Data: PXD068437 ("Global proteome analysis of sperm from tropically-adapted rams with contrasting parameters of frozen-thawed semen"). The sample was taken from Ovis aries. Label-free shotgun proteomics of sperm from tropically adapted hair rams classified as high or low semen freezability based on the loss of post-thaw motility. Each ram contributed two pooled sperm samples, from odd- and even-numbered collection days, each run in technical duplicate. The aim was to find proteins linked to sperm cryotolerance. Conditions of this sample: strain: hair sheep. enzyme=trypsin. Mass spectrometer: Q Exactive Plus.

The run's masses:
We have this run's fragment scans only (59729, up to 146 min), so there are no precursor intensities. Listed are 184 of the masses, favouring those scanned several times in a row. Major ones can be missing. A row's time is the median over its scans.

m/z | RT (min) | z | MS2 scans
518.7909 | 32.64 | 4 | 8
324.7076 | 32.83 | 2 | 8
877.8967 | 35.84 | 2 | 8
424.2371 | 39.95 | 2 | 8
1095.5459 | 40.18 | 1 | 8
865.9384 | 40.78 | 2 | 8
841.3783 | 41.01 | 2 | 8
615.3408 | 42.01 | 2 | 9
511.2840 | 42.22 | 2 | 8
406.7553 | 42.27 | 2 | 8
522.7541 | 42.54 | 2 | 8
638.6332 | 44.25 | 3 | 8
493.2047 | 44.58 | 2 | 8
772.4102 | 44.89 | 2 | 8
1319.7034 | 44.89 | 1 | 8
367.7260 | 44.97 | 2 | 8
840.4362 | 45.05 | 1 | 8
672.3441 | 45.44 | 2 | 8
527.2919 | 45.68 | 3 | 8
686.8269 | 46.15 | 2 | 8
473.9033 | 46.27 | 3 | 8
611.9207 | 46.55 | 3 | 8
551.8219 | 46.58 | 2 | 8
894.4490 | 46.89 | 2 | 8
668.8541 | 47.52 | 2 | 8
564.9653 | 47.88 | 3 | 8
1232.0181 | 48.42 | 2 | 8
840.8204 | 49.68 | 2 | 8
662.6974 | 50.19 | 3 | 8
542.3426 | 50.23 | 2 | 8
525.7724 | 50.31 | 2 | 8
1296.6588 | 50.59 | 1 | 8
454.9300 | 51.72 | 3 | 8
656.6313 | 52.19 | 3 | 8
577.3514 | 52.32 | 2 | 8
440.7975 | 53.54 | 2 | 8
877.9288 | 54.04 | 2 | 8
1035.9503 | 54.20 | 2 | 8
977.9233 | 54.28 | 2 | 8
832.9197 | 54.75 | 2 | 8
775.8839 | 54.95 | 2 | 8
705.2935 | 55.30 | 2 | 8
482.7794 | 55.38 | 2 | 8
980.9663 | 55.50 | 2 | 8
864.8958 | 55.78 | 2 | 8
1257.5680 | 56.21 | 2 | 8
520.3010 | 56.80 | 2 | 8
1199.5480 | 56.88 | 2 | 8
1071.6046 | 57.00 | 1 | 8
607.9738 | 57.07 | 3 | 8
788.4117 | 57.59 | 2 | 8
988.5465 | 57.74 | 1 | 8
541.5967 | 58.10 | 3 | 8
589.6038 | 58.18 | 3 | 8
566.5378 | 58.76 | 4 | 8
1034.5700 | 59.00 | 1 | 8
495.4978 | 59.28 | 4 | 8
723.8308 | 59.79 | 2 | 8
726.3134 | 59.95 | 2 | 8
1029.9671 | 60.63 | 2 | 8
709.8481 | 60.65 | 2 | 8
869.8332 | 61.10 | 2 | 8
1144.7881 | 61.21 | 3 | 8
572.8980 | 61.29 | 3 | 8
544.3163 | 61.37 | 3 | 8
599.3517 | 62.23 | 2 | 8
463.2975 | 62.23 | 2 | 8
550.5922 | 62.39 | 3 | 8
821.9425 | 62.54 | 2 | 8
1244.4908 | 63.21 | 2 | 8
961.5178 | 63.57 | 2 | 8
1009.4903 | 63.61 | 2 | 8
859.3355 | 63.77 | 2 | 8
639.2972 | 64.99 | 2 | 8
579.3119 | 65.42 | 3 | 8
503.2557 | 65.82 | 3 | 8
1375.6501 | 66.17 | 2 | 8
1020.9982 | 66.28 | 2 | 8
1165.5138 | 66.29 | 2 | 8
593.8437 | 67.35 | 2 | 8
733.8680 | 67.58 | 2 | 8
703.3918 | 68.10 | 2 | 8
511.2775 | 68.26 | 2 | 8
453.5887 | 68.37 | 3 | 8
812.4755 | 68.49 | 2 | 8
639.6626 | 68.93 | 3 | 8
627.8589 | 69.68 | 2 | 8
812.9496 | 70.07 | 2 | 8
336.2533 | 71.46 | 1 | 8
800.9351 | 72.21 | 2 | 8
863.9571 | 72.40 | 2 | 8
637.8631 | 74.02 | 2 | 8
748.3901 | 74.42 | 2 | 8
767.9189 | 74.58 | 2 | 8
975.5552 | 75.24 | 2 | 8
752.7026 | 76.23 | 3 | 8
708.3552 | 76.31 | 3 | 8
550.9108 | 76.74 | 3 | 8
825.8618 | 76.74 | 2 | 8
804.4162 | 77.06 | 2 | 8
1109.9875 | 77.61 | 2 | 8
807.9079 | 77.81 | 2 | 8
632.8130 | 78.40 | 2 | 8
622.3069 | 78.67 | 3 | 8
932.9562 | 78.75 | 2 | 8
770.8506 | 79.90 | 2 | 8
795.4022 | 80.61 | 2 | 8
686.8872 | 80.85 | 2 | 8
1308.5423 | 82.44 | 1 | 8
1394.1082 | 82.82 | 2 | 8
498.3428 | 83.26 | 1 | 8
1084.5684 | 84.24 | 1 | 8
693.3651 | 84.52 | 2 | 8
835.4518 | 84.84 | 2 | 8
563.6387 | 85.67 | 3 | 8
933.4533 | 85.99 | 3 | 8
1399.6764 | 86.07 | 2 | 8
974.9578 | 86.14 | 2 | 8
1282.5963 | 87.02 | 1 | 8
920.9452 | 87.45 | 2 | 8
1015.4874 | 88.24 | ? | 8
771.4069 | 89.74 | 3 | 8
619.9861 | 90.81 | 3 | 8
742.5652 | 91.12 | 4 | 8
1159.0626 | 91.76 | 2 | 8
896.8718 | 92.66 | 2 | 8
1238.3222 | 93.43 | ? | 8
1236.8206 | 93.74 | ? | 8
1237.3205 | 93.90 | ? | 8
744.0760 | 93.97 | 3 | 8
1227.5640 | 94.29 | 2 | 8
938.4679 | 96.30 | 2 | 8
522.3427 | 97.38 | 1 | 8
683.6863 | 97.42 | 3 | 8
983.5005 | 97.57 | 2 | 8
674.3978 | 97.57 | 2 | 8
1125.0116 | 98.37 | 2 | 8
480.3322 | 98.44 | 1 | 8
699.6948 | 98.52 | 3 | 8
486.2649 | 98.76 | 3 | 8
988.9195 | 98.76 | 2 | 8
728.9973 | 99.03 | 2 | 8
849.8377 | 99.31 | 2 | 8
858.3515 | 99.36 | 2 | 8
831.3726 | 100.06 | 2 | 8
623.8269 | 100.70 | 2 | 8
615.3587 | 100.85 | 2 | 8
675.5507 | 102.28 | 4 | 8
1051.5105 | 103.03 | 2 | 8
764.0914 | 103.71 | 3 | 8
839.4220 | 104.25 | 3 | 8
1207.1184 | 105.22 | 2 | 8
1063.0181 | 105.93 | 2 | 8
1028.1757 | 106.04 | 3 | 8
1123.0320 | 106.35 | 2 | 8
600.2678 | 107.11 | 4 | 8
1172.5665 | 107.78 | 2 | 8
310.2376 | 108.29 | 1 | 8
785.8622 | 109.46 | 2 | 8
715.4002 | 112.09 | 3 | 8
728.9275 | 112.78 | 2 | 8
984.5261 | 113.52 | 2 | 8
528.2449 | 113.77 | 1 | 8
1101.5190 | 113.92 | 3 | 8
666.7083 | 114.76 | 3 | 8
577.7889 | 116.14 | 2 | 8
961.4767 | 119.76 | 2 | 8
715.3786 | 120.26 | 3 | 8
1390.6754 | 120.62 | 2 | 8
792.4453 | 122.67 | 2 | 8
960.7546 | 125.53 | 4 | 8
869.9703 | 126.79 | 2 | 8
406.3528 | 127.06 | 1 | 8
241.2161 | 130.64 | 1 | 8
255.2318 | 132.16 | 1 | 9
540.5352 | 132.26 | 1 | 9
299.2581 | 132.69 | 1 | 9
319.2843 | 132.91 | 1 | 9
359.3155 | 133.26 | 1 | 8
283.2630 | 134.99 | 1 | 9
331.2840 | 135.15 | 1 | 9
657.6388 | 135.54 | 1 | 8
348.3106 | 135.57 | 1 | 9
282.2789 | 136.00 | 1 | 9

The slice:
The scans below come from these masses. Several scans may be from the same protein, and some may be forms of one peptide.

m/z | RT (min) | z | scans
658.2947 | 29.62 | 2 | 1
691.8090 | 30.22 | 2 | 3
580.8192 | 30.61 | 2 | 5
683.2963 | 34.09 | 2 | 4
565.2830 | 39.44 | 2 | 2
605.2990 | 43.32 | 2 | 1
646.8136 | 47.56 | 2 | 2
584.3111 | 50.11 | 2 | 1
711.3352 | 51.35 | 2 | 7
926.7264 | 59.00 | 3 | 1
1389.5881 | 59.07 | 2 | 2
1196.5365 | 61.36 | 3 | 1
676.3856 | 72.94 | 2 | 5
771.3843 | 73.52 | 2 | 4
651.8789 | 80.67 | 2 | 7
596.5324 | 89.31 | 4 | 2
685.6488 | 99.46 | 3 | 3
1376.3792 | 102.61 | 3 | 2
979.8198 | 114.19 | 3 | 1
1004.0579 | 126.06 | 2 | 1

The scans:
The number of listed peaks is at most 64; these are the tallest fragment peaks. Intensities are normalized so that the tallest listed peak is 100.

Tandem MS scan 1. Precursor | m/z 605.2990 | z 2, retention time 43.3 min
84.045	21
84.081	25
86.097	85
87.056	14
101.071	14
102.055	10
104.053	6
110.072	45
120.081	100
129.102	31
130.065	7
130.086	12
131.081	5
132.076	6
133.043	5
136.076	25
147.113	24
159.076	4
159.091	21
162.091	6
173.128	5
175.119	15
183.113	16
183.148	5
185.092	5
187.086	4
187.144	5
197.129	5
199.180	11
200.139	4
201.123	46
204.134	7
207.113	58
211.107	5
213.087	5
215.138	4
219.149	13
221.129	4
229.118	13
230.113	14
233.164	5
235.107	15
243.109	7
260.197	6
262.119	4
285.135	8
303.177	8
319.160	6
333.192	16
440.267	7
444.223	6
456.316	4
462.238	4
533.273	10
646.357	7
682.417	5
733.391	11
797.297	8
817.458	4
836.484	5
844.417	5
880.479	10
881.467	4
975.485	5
Candidates, best first:
* SFNQSLAEWK, probability 99%
From: Sodium/potassium-transporting ATPase subunit beta (JEQ12_001749, A0A836D883)
Peak labels:
y1 147.113
y2 333.192
y3 462.238
y4 533.273
y5 646.357
y6 733.391
y8 975.485
b2 235.107
y1-H2O 129.102
y1-NH3 130.086
y3-H2O 444.223
y7-NH3 844.417
a2 207.113
int SL-CO 173.128
int SL-H2O 183.113
int SL 201.123
int NQ 243.109
int FN 262.119
E-H2O immonium 84.045
K-NH3 immonium 84.081
L/I immonium 86.097
N immonium 87.056
Q immonium 101.071
E immonium 102.055
F immonium 120.081
W immonium 159.091

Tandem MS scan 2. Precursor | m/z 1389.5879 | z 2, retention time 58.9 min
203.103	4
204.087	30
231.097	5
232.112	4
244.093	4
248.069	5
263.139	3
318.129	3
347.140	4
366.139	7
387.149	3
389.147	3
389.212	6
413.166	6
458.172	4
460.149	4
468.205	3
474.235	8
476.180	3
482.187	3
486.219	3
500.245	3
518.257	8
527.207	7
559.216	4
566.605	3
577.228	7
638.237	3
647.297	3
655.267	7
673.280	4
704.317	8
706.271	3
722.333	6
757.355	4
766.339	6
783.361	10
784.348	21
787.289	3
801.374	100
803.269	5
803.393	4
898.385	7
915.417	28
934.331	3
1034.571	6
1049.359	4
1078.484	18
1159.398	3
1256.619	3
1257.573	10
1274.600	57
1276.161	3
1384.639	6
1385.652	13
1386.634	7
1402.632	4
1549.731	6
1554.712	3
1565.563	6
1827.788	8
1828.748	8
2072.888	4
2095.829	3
Candidates, best first:
* TESC(cam)VENMDYFQPVYNPGEENQK, probability 99%
From: ADP-ribosyltransferase 3 (inactive) (ART3, A0AC11DXY8)
Peak labels:
y3 389.212
y4 518.257
y5 647.297
y6 704.317
y7 801.374
y8 915.417
y9 1078.484
y11 1274.600
y12 1402.632
y13 1549.731
y15 1827.788
y17 2072.888
b2 231.097
b3 318.129
b5 577.228
b6 706.271
y4-H2O 500.245
y7-H2O 783.361
y7-NH3 784.348
y8-NH3 898.385
y11-NH3 1257.573
y12-H2O 1384.639
y12-NH3 1385.652
b4-H2O 460.149
b5-H2O 559.216
b8-NH3 934.331
b9-NH3 1049.359
a2 203.103
int EN 244.093
int SC(cam) 248.069
int VY 263.139
int SC(cam)V 347.140
int C(cam)VE 389.147
int PGEE 413.166
int PVYN 474.235
int ESC(cam)V 476.180
int PGEEN 527.207
int PGEENQ 655.267

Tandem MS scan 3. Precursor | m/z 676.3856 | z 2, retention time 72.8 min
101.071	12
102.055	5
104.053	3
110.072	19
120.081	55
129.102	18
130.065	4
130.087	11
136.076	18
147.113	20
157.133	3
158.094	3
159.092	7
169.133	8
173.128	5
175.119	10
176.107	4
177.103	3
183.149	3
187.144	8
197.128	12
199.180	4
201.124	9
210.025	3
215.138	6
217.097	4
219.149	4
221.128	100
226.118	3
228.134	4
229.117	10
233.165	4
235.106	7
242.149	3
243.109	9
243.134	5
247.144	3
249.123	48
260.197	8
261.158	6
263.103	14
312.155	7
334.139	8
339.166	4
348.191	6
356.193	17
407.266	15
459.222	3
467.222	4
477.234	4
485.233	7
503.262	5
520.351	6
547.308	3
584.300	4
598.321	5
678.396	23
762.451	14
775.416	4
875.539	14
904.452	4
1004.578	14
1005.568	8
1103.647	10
Candidates, best first:
* TFVEINQIFIK, probability 99%
From: Solute carrier family 2, facilitated glucose transporter member 5 (JEQ12_003732, A0A835ZZI9)
Peak labels:
y1 147.113
y2 260.197
y3 407.266
y4 520.351
y6 762.451
y7 875.539
y8 1004.578
y9 1103.647
b2 249.123
b3 348.191
b4 477.234
y1-H2O 129.102
y1-NH3 130.087
b4-H2O 459.222
a2 221.128
int VE-CO 201.124
int EI-CO 215.138
int FV-CO 219.149
int IN 228.134
int VE 229.117
int IF-CO 233.165
int QI 242.149
int NQ 243.109
int EI 243.134
int FV 247.144
int IF 261.158
int INQ 356.193
int EINQ 485.233
int NQIF 503.262
Q immonium 101.071
E immonium 102.055
F immonium 120.081

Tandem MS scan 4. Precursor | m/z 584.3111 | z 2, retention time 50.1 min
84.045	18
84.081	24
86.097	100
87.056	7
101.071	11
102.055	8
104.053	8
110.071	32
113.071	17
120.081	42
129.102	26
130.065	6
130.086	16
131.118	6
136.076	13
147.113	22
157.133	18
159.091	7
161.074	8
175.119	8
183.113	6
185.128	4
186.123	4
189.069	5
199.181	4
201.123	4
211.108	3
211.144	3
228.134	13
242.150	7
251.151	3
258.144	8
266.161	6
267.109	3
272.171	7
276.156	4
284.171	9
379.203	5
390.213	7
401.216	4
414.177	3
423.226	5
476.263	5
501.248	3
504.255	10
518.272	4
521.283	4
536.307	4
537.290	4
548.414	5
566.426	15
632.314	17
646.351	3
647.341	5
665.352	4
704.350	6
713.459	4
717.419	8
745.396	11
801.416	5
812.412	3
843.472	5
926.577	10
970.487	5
Candidates, best first:
* (pyro)-QAALHQLFEK, probability 99%
From: Uncharacterized protein (JEQ12_000921, A0A6P3E778)
Peak labels:
y1 147.113
y2 276.156
y3 423.226
y4 536.307
y6 801.416
y6^2 401.216
b5 504.255
b6 632.314
b7 745.396
y1-H2O 129.102
y1-NH3 130.086
y2-H2O 258.144
y5-H2O 646.351
y5-NH3 647.341
a1 84.045
a5 476.263
int AL-CO 157.133
int AL 185.128
int QL 242.150
int LH 251.151
K-NH3 immonium 84.081
L/I immonium 86.097
Q immonium 101.071
E immonium 102.055
H immonium 110.071
F immonium 120.081

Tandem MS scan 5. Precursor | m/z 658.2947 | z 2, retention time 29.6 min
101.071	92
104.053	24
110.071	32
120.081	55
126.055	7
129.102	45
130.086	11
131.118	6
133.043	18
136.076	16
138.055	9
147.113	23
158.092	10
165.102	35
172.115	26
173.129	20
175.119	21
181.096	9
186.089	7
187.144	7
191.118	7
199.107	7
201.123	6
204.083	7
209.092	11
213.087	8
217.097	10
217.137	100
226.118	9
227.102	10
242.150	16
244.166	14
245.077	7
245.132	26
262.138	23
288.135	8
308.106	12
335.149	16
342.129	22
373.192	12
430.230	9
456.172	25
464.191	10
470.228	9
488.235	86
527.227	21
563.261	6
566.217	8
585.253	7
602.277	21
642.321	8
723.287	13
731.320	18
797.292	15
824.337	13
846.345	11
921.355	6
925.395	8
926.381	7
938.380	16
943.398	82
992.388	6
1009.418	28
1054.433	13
Candidates, best first:
* MLQPDENPEDK, probability 99%
From: ADP-ribosyltransferase 3 (inactive) (ART3, A0AC11DXY8)
Peak labels:
y1 147.113
y2 262.138
y4 488.235
y5 602.277
y6 731.320
y7 846.345
y8 943.398
b2 245.132
b3 373.192
y1-H2O 129.102
y1-NH3 130.086
y4-H2O 470.228
y5-NH3 585.253
y8-NH3 926.381
y9-H2O^2 527.227
a2 217.137
int PE-CO 199.107
int PE-H2O 209.092
int PD 213.087
int QP 226.118
int PE 227.102
int LQ 242.150
int DE 245.077
int PDE 342.129
int PDEN 456.172
Q immonium 101.071
M immonium 104.053

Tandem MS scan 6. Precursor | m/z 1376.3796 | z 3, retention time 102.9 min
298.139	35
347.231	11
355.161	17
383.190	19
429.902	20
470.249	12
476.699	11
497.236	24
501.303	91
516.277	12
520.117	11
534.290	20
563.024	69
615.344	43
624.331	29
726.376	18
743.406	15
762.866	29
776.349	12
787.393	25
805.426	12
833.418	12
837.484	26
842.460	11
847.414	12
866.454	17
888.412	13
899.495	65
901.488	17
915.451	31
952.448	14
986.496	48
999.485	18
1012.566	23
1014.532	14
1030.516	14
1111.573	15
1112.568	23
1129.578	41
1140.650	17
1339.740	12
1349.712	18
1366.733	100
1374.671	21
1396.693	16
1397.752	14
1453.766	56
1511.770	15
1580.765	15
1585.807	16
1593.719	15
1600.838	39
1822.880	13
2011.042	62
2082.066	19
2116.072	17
Candidates, best first: no peptide assigned
A peptide near this m/z would explain some peaks: EYKLPDGNIVPIGDQLYQAPEALFSPEQLGVQNPGLSK/3 at m/z 1375.71, with y3 347.231, y5 501.303, b4 534.290, y6 615.344, y7 743.406, y9 899.495, b9 1030.516, y13 1366.733, y14 1453.766, b14 1511.770, y15 1600.838, y19 2011.042

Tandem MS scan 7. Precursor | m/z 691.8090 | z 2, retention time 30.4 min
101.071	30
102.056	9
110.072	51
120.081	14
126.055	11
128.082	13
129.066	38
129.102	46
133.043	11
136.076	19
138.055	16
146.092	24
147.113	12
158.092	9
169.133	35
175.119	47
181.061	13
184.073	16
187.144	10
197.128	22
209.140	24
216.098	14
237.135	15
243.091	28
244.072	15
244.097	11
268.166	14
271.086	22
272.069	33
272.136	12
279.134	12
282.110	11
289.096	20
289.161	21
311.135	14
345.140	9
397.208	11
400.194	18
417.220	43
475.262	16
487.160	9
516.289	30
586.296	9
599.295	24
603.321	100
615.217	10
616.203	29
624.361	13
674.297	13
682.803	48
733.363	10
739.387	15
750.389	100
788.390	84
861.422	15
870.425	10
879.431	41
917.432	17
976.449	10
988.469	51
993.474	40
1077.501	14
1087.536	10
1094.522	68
Candidates, best first:
* QC(cam)TNEFSVQNR, probability 99%
From: Secretoglobin family 1D member (JEQ12_011129, A0A835ZUL5)
Peak labels:
y1 175.119
y2 289.161
y3 417.220
y4 516.289
y5 603.321
y6 750.389
y7 879.431
y8 993.474
y9 1094.522
b2 289.096
y1-NH3 158.092
y2-NH3 272.136
y3-NH3 400.194
y5-NH3 586.296
y6-NH3 733.363
y7-H2O 861.422
y8-NH3 976.449
y9-NH3 1077.501
b2-H2O 271.086
b2-NH3 272.069
b4-NH3 487.160
b5-H2O 615.217
b5-NH3 616.203
a1 101.071
precursor-H2O^2 682.803
int TN 216.098
int TNE 345.140
E immonium 102.056
F immonium 120.081
C(cam) immonium 133.043

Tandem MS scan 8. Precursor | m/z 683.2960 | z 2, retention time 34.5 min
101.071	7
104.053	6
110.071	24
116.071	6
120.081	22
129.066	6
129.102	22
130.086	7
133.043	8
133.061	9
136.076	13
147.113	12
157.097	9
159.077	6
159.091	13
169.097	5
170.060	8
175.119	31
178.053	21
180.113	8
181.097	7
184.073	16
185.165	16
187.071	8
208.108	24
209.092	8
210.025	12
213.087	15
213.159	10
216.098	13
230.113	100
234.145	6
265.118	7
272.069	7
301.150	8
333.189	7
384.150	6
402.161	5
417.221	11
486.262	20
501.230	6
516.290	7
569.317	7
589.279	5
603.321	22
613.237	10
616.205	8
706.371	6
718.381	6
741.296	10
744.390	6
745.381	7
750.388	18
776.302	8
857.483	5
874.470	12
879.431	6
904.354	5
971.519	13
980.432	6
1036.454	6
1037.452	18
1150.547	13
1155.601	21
Relative to scan 7, this peptide measures about 17.03 Da lighter. The peaks in common include scan 7's y1, y3, y4, y5, y6 and y7. Moved by the same mass: scan 7's b2 to 272.069.
Candidates, best first:
* (pyro)-QC(cam)TNEFSVQNR, probability 99%
From: Secretoglobin family 1D member (JEQ12_011129, A0A835ZUL5)
Peak labels:
y1 175.119
y3 417.221
y4 516.290
y5 603.321
y6 750.388
y7 879.431
b2 272.069
b5 616.205
Q immonium 101.071
F immonium 120.081
C(cam) immonium 133.043

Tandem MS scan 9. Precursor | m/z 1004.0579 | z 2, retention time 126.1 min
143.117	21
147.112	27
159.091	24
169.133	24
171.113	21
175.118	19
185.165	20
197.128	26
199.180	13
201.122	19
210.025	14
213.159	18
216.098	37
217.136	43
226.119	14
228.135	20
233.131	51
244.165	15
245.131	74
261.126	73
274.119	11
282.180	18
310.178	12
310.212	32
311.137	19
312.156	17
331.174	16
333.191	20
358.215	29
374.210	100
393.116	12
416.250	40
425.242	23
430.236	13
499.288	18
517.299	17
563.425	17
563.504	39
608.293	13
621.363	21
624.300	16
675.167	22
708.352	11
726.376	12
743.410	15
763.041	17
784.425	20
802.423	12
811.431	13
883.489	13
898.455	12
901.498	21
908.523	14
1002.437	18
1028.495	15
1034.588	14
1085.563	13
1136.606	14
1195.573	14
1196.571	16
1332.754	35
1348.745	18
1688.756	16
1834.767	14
Candidates, best first: none found

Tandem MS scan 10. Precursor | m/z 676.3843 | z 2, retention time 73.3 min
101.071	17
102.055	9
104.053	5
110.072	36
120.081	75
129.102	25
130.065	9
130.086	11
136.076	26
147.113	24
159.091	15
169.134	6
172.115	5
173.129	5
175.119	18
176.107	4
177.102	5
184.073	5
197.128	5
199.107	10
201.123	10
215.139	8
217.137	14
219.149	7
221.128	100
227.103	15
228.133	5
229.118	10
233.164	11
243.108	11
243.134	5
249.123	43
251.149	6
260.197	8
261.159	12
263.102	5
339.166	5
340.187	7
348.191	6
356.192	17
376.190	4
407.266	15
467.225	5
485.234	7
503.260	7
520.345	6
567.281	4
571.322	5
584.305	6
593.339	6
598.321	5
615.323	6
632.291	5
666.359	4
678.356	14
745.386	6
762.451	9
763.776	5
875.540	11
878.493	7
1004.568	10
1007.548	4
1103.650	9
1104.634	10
The same precursor as scan 3. The peaks in common include scan 3's y1, y2, y3, y4, y6, y7, y8 and y9.
Candidates, best first:
* TFVEINQIFIK, probability 99%
From: Solute carrier family 2, facilitated glucose transporter member 5 (JEQ12_003732, A0A835ZZI9)
Peak labels:
y1 147.113
y2 260.197
y3 407.266
y4 520.345
y6 762.451
y7 875.540
y8 1004.568
y9 1103.650
b2 249.123
b3 348.191
y1-H2O 129.102
y1-NH3 130.086
a2 221.128
int VE-CO 201.123
int EI-CO 215.139
int IN 228.133
int VE 229.118
int IF-CO 233.164
int NQ 243.108
int EI 243.134
int IF 261.159
int INQ 356.192
int EINQ 485.234
int NQIF 503.260
Q immonium 101.071
E immonium 102.055
F immonium 120.081

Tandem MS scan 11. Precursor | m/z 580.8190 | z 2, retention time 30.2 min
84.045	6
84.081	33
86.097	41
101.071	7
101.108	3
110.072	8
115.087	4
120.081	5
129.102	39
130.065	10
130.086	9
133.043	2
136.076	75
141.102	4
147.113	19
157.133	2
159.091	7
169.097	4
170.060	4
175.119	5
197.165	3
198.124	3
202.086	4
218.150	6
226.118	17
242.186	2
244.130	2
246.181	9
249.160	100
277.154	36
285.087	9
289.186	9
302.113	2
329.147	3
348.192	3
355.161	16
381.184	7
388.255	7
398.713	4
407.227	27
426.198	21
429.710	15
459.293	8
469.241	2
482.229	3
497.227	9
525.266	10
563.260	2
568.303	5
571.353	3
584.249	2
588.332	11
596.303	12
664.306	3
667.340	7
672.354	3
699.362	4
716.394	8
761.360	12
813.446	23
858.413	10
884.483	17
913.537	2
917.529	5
Candidates, best first:
* YIAPQEAVAAK, probability 99%
From: Secretoglobin family 1D member (JEQ12_011129, A0A835ZUL5)
Peak labels:
y1 147.113
y2 218.150
y3 289.186
y4 388.255
y5 459.293
y6 588.332
y7 716.394
y8 813.446
y8^2 407.227
y9 884.483
b2 277.154
b3 348.192
y1-H2O 129.102
y1-NH3 130.086
y7-NH3 699.362
y8-NH3^2 398.713
a2 249.160
int AP-CO 141.102
int AP 169.097
int PQ-CO 198.124
int PQ 226.118
int QEA 329.147
int PQE 355.161
int APQE 426.198
int PQEAV 525.266
int PQEAVA 596.303
E-H2O immonium 84.045
K-NH3 immonium 84.081
L/I immonium 86.097
Q immonium 101.071
K immonium 101.108
Y immonium 136.076

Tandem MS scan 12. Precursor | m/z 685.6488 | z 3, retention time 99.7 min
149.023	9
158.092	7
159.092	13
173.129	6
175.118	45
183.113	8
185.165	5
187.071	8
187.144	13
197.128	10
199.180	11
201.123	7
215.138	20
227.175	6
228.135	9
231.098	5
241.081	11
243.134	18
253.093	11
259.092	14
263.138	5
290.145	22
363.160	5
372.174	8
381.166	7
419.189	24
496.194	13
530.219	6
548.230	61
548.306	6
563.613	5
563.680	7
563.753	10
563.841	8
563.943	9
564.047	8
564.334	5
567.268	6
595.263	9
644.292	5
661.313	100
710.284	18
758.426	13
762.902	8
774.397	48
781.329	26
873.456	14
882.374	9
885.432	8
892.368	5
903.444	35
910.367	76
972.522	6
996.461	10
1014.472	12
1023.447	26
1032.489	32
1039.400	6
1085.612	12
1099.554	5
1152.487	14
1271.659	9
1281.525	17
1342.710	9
Candidates, best first:
* GWHDVDAEIEEILEEDR, probability 99%
From: Solute carrier family 2, facilitated glucose transporter member 5 (JEQ12_003732, A0A835ZZI9)
Peak labels:
y1 175.118
y2 290.145
y3 419.189
y4 548.230
y5 661.313
y6 774.397
y7 903.444
y8 1032.489
b3 381.166
b4 496.194
b5 595.263
b6 710.284
b7 781.329
b8 910.367
b9 1023.447
b10 1152.487
b11 1281.525
y1-NH3 158.092
y4-H2O 530.219
y5-NH3 644.292
y7-H2O 885.432
y8-H2O 1014.472
b3-H2O 363.160
b8-H2O 892.368
a5 567.268
a8 882.374
int DA 187.071
int IL-CO 199.180
int EI-CO 215.138
int IL 227.175
int EE-CO 231.098
int EE-H2O 241.081
int EI 243.134
int HD 253.093
int EE 259.092
int EIE 372.174
W immonium 159.092

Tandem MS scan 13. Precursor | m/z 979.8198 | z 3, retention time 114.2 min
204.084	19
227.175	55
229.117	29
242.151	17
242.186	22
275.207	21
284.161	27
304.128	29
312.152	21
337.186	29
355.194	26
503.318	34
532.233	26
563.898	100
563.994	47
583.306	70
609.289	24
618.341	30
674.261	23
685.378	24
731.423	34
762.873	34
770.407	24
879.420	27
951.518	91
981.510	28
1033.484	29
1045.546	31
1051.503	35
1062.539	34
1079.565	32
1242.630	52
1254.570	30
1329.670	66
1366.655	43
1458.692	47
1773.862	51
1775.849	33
Candidates, best first:
* PVSALDFSFSLSDLESYQGYIDDLKK, probability 99%
From: Sodium/potassium-transporting ATPase subunit beta (JEQ12_001749, A0A836D883)
Peak labels:
y2 275.207
y4 503.318
y5 618.341
y6 731.423
y8 951.518
y9 1079.565
y10 1242.630
y11 1329.670
y12 1458.692
y15 1773.862
b3 284.161
b4 355.194
b6 583.306
b10 1051.503
b13 1366.655
y9-NH3 1062.539
b4-H2O 337.186
b10-H2O 1033.484
int LD 229.117
int LK 242.186

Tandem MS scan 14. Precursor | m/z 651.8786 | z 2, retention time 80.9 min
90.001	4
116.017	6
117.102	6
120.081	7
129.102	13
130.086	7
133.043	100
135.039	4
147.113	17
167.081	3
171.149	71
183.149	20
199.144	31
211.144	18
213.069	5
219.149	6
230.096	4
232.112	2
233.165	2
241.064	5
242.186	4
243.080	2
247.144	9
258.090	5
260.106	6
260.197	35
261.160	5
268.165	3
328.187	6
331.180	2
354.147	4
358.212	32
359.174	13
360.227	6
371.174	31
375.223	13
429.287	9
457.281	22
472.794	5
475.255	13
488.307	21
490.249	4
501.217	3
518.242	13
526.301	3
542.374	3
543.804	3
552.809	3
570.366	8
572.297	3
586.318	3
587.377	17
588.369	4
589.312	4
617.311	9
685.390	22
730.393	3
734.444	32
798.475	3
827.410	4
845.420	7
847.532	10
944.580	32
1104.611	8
Candidates, best first:
* VVC(cam)PIFVLDLK, probability 99%
From: Secretoglobin family 1D member (JEQ12_011129, A0A835ZUL5)
Peak labels:
y1 147.113
y2 260.197
y3 375.223
y4 488.307
y5 587.377
y6 734.444
y7 847.532
y8 944.580
y8^2 472.794
y9 1104.611
y9^2 552.809
b2 199.144
b3 359.174
y1-H2O 129.102
y1-NH3 130.086
y2-H2O 242.186
y9-H2O^2 543.804
a2 171.149
a3 331.180
int PI-CO 183.149
int PI 211.144
int FV-CO 219.149
int C(cam)P-CO 230.096
int VC(cam)-CO 232.112
int IF-CO 233.165
int FV 247.144
int C(cam)P 258.090
int VC(cam) 260.106
int IF 261.160
int VLD 328.187
int PIF 358.212
int IFV 360.227
int C(cam)PI 371.174
int PIFV 457.281
int FVLD 475.255
int C(cam)PIF 518.242
int PIFVL 570.366
int PIFVLD 685.390
F immonium 120.081
C(cam) immonium 133.043

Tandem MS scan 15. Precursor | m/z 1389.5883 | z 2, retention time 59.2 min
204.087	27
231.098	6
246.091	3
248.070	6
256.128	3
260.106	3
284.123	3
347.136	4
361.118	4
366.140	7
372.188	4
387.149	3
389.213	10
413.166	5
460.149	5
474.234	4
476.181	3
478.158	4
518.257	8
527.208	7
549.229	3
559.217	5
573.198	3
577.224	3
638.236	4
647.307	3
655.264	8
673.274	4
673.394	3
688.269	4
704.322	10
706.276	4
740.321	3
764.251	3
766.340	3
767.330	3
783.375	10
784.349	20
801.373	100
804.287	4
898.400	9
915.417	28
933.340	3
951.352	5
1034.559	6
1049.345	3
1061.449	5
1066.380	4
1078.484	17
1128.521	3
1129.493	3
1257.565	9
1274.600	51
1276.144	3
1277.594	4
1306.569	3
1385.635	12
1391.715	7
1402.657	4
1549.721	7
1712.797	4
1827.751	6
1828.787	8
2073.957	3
The same precursor as scan 2 and at about the same time. The peaks in common include scan 2's y5, y6, y7, y8, y9, y11, y12 and y13.
Candidates, best first:
* TESC(cam)VENMDYFQPVYNPGEENQK, probability 99%
From: ADP-ribosyltransferase 3 (inactive) (ART3, A0AC11DXY8)
Peak labels:
y3 389.213
y4 518.257
y5 647.307
y6 704.322
y7 801.373
y8 915.417
y9 1078.484
y11 1274.600
y12 1402.657
y13 1549.721
y14 1712.797
b2 231.098
b4 478.158
b5 577.224
b6 706.276
b8 951.352
b9 1066.380
y3-NH3 372.188
y7-NH3 784.349
y8-NH3 898.400
y9-NH3 1061.449
y11-NH3 1257.565
y12-NH3 1385.635
b4-H2O 460.149
b5-H2O 559.217
b6-H2O 688.269
b8-H2O 933.340
b9-NH3 1049.345
a5 549.229
int NM 246.091
int SC(cam) 248.070
int C(cam)V 260.106
int PGE 284.123
int SC(cam)V 347.136
int NMD 361.118
int PGEE 413.166
int PVYN 474.234
int ESC(cam)V 476.181
int PGEEN 527.208
int PGEENQ 655.264

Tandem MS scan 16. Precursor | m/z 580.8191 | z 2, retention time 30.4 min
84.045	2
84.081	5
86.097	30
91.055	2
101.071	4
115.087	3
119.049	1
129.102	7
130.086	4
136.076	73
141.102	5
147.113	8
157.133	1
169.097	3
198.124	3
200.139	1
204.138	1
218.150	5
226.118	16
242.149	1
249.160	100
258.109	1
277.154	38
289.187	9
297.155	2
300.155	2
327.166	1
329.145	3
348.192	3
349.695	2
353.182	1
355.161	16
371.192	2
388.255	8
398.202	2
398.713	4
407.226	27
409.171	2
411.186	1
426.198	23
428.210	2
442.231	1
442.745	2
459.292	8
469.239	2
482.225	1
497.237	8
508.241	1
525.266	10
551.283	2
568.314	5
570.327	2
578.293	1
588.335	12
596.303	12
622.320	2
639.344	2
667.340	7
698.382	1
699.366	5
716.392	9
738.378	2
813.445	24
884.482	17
The same precursor as scan 11 and at about the same time. The peaks in common include scan 11's y3, y4, y5, y6, y7, y8, y8^2 and y9.
Candidates, best first:
* YIAPQEAVAAK, probability 99%
From: Secretoglobin family 1D member (JEQ12_011129, A0A835ZUL5)
Peak labels:
y1 147.113
y2 218.150
y3 289.187
y4 388.255
y5 459.292
y6 588.335
y7 716.392
y8 813.445
y8^2 407.226
y9 884.482
y9^2 442.745
b2 277.154
b3 348.192
y1-H2O 129.102
y1-NH3 130.086
y2-H2O 200.139
y6-H2O 570.327
y7-H2O 698.382
y7-NH3 699.366
y7-H2O^2 349.695
y8-NH3^2 398.713
a2 249.160
int AP-CO 141.102
int AP 169.097
int PQ-CO 198.124
int PQ 226.118
int AVA 242.149
int QE 258.109
int APQ 297.155
int EAV 300.155
int QEA 329.145
int PQE 355.161
int EAVA 371.192
int APQE 426.198
int PQEAV 525.266
int PQEAVA 596.303
E-H2O immonium 84.045
K-NH3 immonium 84.081
L/I immonium 86.097
Q immonium 101.071
Y immonium 136.076

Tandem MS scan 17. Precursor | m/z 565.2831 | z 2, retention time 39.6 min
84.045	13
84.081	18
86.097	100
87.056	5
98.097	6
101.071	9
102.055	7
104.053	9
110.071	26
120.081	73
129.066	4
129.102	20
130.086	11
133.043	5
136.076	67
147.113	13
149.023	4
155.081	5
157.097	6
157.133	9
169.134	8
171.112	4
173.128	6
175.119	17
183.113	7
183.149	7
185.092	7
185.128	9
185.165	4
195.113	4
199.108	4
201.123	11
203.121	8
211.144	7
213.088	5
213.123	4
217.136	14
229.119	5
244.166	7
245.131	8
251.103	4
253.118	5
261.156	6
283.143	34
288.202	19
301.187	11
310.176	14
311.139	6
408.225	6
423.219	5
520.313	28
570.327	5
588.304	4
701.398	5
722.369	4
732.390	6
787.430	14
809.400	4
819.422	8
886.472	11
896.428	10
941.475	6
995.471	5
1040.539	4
Candidates, best first:
* FYSPDPLYK, probability 75%
* anything else, probability 25%
From: Secretoglobin family 1D member (JEQ12_011129, A0A835ZUL5), if the peptide is right
Peak labels:
y1 147.113
y2 310.176
y4 520.313
y6 732.390
y7 819.422
b2 311.139
y1-H2O 129.102
y1-NH3 130.086
a2 283.143
int SP-CO 157.097
int PL-CO 183.149
int SP 185.092
int PL 211.144
int PD 213.088
int YS 251.103
K-NH3 immonium 84.081
L/I immonium 86.097
F immonium 120.081
Y immonium 136.076

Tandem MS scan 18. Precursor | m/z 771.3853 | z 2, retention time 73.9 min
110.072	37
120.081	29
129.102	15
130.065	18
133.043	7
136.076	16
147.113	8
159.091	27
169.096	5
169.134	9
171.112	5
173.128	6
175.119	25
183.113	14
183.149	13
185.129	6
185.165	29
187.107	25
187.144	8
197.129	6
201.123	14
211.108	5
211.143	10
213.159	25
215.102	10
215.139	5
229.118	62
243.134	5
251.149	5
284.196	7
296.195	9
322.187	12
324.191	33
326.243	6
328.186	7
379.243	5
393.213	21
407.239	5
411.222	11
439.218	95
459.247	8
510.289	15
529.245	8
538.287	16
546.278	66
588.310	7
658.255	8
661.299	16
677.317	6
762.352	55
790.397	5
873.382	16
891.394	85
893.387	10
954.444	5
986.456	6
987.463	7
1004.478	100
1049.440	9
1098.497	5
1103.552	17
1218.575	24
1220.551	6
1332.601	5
Candidates, best first:
* (pyro)-QVIDVLETDSHFR, probability 99%
From: EF-hand domain-containing protein (JEQ12_006039, A0A835ZR90)
Peak labels:
y1 175.119
y2 322.187
y3 459.247
y4 546.278
y5 661.299
y6 762.352
y7 891.394
y8 1004.478
y9 1103.552
y10 1218.575
b2 211.108
b3 324.191
b4 439.218
b5 538.287
y7-H2O 873.382
a2 183.113
a3 296.195
a4 411.222
a5 510.289
int VI-CO 185.165
int DV-CO 187.107
int ID-CO 201.123
int VI 213.159
int DV 215.102
int LE-CO 215.139
int ID 229.118
int LE 243.134
int VID 328.186
H immonium 110.072
F immonium 120.081

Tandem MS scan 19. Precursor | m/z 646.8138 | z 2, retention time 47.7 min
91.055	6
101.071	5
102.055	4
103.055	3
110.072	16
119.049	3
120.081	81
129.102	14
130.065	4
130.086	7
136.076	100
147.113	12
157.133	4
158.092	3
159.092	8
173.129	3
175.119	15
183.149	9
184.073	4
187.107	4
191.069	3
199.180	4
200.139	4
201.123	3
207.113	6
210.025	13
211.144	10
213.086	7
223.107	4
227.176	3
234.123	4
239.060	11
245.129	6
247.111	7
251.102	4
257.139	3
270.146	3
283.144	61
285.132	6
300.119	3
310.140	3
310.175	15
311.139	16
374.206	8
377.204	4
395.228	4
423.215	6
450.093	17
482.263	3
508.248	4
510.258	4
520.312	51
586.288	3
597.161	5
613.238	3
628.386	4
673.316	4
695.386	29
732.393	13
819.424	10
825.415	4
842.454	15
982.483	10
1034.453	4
Candidates, best first:
* YFYSPDPLYK, probability 99%
From: Secretoglobin family 1D member (JEQ12_011129, A0A835ZUL5)
Peak labels:
y1 147.113
y2 310.175
y4 520.312
y6 732.393
y7 819.424
y8 982.483
b2 311.139
y1-H2O 129.102
y1-NH3 130.086
a2 283.144
int PL-CO 183.149
int PL 211.144
int PD 213.086
int YS-CO 223.107
int YS 251.102
int SPD 300.119
int PDP 310.140
int PLY 374.206
int PDPLY 586.288
F immonium 120.081
Y immonium 136.076

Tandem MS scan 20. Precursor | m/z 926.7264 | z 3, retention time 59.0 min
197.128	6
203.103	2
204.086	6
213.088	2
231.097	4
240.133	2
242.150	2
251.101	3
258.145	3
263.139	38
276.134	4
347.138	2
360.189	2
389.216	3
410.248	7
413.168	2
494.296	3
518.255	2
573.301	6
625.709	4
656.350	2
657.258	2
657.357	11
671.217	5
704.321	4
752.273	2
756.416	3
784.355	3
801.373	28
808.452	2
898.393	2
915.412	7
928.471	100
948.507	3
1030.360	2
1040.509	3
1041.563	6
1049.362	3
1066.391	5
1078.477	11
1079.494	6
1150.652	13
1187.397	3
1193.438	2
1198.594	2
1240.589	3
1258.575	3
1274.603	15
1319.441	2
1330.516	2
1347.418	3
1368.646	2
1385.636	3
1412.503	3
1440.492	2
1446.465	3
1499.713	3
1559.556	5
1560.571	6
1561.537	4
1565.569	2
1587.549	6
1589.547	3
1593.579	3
The same neutral mass as scan 2, at another charge and at about the same time. Recurring here: scan 2's b2, y3, y4, y6, y7, y8, y9 and y11.
Candidates, best first:
* TESC(cam)VENMDYFQPVYNPGEENQK, probability 90%
From: ADP-ribosyltransferase 3 (inactive) (ART3, A0AC11DXY8)
Peak labels:
y3 389.216
y4 518.255
y6 704.321
y7 801.373
y8 915.412
y9 1078.477
y11 1274.603
b2 231.097
b9 1066.391
y2-NH3 258.145
y7-NH3 784.355
y8-NH3 898.393
y12-NH3 1385.636
b2-H2O 213.088
b9-NH3 1049.362
a2 203.103
int SC(cam)V 347.138
int PVY 360.189
int PGEE 413.168

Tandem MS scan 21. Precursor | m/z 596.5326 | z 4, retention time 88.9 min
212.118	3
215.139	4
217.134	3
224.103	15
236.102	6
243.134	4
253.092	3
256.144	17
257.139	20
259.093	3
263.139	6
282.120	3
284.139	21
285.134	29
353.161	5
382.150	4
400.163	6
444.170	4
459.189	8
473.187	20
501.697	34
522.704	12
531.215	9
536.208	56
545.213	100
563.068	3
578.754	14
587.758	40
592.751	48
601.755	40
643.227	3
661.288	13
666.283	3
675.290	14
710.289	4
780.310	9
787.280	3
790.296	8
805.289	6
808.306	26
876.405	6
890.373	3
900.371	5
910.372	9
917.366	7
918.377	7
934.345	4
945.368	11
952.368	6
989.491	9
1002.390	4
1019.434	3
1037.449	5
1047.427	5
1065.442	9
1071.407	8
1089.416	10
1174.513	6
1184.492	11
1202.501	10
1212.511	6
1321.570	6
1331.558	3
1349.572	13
Compared with scan 12, the neutral mass is about 328.18 Da heavier. Shared peaks include scan 12's b6 and b8. Moved by the same mass: that scan's y4 to 876.405 (y7 here), y5 to 989.491 (y8 here).
Candidates, best first:
* GWHDVDAEIEEILEEDRAEK, probability 60%
* anything else, probability 40%
From: Solute carrier family 2, facilitated glucose transporter member 5 (JEQ12_003732, A0A835ZZI9), if the peptide is right
Peak labels:
y7 876.405
y8 989.491
b6 710.289
b8 910.372

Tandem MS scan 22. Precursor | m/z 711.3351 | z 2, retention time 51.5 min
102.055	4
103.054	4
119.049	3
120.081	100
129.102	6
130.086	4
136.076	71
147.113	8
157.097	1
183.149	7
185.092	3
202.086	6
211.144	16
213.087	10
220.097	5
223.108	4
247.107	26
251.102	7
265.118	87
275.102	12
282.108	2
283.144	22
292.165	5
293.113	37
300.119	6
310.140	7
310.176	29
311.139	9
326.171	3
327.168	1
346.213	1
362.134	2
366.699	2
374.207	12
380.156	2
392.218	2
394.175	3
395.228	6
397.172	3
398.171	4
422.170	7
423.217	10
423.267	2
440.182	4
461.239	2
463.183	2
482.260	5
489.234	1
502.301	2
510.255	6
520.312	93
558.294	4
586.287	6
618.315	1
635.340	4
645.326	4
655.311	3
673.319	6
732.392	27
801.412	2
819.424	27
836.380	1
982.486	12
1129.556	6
Relative to scan 19, this peptide measures about 129.04 Da heavier. Recurring here: that scan's y1, y2, y4, y6, y7 and y8. Moved by the same mass: scan 19's b2 to 440.182 (b3 here).
Candidates, best first:
* EYFYSPDPLYK, probability 99%
From: Secretoglobin family 1D member (JEQ12_011129, A0A835ZUL5)
Peak labels:
y1 147.113
y2 310.176
y4 520.312
y5 635.340
y6 732.392
y6^2 366.699
y7 819.424
y8 982.486
y9 1129.556
b2 293.113
b3 440.182
y1-H2O 129.102
y1-NH3 130.086
y2-H2O 292.165
y4-H2O 502.301
y5-NH3 618.315
y7-H2O 801.412
b2-H2O 275.102
b3-H2O 422.170
a1 102.055
a2 265.118
int SP-CO 157.097
int PL-CO 183.149
int SP 185.092
int PL 211.144
int PD 213.087
int YS-CO 223.108
int YS 251.102
int SPD-H2O 282.108
int YF-CO 283.144
int SPD 300.119
int PDP 310.140
int YF 311.139
int DPL 326.171
int PLY 374.207
int SPDP 397.172
int FYS 398.171
int YSPD 463.183
int DPLY 489.234
int PDPLY 586.287
F immonium 120.081
Y immonium 136.076

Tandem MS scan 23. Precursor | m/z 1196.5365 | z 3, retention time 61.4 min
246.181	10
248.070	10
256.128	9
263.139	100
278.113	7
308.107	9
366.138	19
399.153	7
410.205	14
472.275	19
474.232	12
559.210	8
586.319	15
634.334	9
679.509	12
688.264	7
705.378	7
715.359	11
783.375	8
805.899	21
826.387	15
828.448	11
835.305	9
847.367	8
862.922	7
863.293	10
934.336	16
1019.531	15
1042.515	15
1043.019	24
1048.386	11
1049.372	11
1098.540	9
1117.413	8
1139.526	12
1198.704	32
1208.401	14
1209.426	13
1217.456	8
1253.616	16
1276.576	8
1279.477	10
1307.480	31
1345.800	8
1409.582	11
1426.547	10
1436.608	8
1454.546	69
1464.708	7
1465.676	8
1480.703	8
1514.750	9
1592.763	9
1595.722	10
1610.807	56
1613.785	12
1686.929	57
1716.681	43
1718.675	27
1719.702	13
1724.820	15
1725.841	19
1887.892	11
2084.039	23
Compared with scan 15, the neutral mass is about 809.43 Da heavier. Shifted by that mass: scan 15's y7 to 1610.807 (y14 here), y8 to 1724.820 (y15 here), y9 to 1887.892 (y16 here), y11 to 2084.039 (y18 here).
Candidates, best first:
* TESC(cam)VENMDYFQPVYNPGEENQKLENPEVK, probability 90%
From: ADP-ribosyltransferase 3 (inactive) (ART3, A0AC11DXY8)
Peak labels:
y2 246.181
y4 472.275
y5 586.319
y6 715.359
y7 828.448
y14 1610.807
y14^2 805.899
y15 1724.820
y15^2 862.922
y16 1887.892
y18 2084.039
y18^2 1042.515
y14-H2O 1592.763
b5-H2O 559.210
b6-H2O 688.264
b8-NH3 934.336
b9-H2O 1048.386
b9-NH3 1049.372
int PVYN 474.232
y18^2+i 1043.019

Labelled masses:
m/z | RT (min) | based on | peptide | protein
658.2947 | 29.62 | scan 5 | MLQPDENPEDK | ART3
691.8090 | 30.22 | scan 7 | QC(cam)TNEFSVQNR | Secretoglobin family 1D member (A0A835ZUL5)
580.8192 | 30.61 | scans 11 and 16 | YIAPQEAVAAK | Secretoglobin family 1D member (A0A835ZUL5)
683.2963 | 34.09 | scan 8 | (pyro)-QC(cam)TNEFSVQNR | Secretoglobin family 1D member (A0A835ZUL5)
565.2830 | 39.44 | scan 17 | FYSPDPLYK (uncertain) | Secretoglobin family 1D member (A0A835ZUL5), if the peptide is right
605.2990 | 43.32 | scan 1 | SFNQSLAEWK | Sodium/potassium-transporting ATPase subunit beta (A0A836D883)
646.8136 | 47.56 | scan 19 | YFYSPDPLYK | Secretoglobin family 1D member (A0A835ZUL5)
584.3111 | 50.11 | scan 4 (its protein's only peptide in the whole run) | (pyro)-QAALHQLFEK | Uncharacterized protein (A0A6P3E778) (rests on one peptide)
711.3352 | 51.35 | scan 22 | EYFYSPDPLYK | Secretoglobin family 1D member (A0A835ZUL5)
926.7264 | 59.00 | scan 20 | TESC(cam)VENMDYFQPVYNPGEENQK | ART3
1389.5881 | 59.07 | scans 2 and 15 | TESC(cam)VENMDYFQPVYNPGEENQK | ART3
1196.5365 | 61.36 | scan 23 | TESC(cam)VENMDYFQPVYNPGEENQKLENPEVK | ART3
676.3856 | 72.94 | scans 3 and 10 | TFVEINQIFIK | Solute carrier family 2, facilitated glucose transporter member 5 (A0A835ZZI9)
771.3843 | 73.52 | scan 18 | (pyro)-QVIDVLETDSHFR | EF-hand domain-containing protein (A0A835ZR90)
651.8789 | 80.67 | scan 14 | VVC(cam)PIFVLDLK | Secretoglobin family 1D member (A0A835ZUL5)
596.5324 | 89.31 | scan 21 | GWHDVDAEIEEILEEDRAEK (uncertain) | Solute carrier family 2, facilitated glucose transporter member 5 (A0A835ZZI9), if the peptide is right
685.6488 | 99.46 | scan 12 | GWHDVDAEIEEILEEDR | Solute carrier family 2, facilitated glucose transporter member 5 (A0A835ZZI9)
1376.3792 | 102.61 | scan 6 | unlabelled | -
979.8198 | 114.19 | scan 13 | PVSALDFSFSLSDLESYQGYIDDLKK | Sodium/potassium-transporting ATPase subunit beta (A0A836D883)
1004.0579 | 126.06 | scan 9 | unlabelled | -

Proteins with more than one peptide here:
- Scans 1 and 13: 2 peptides of Sodium/potassium-transporting ATPase subunit beta (JEQ12_001749, A0A836D883). These scans cover residues 8-17 and 87-112 of its 259 residues.
- Scans 2, 5, 15, 20 and 23: 3 peptides of ADP-ribosyltransferase 3 (inactive) (ART3, A0AC11DXY8). These scans cover residues 264-293 and 327-337 of its 387 residues.
- Scans 3, 10 and 12: 2 peptides of Solute carrier family 2, facilitated glucose transporter member 5 (JEQ12_003732, A0A835ZZI9). These scans cover residues 534-550 and 762-772 of its 785 residues. Scan 21 may belong here too.
- Scans 7, 8, 11, 14, 16, 19 and 22: 5 peptides of Secretoglobin family 1D member (JEQ12_011129, A0A835ZUL5). These scans cover residues 22-43, 49-59 and 64-74 of its 101 residues. Scan 17 may belong here too.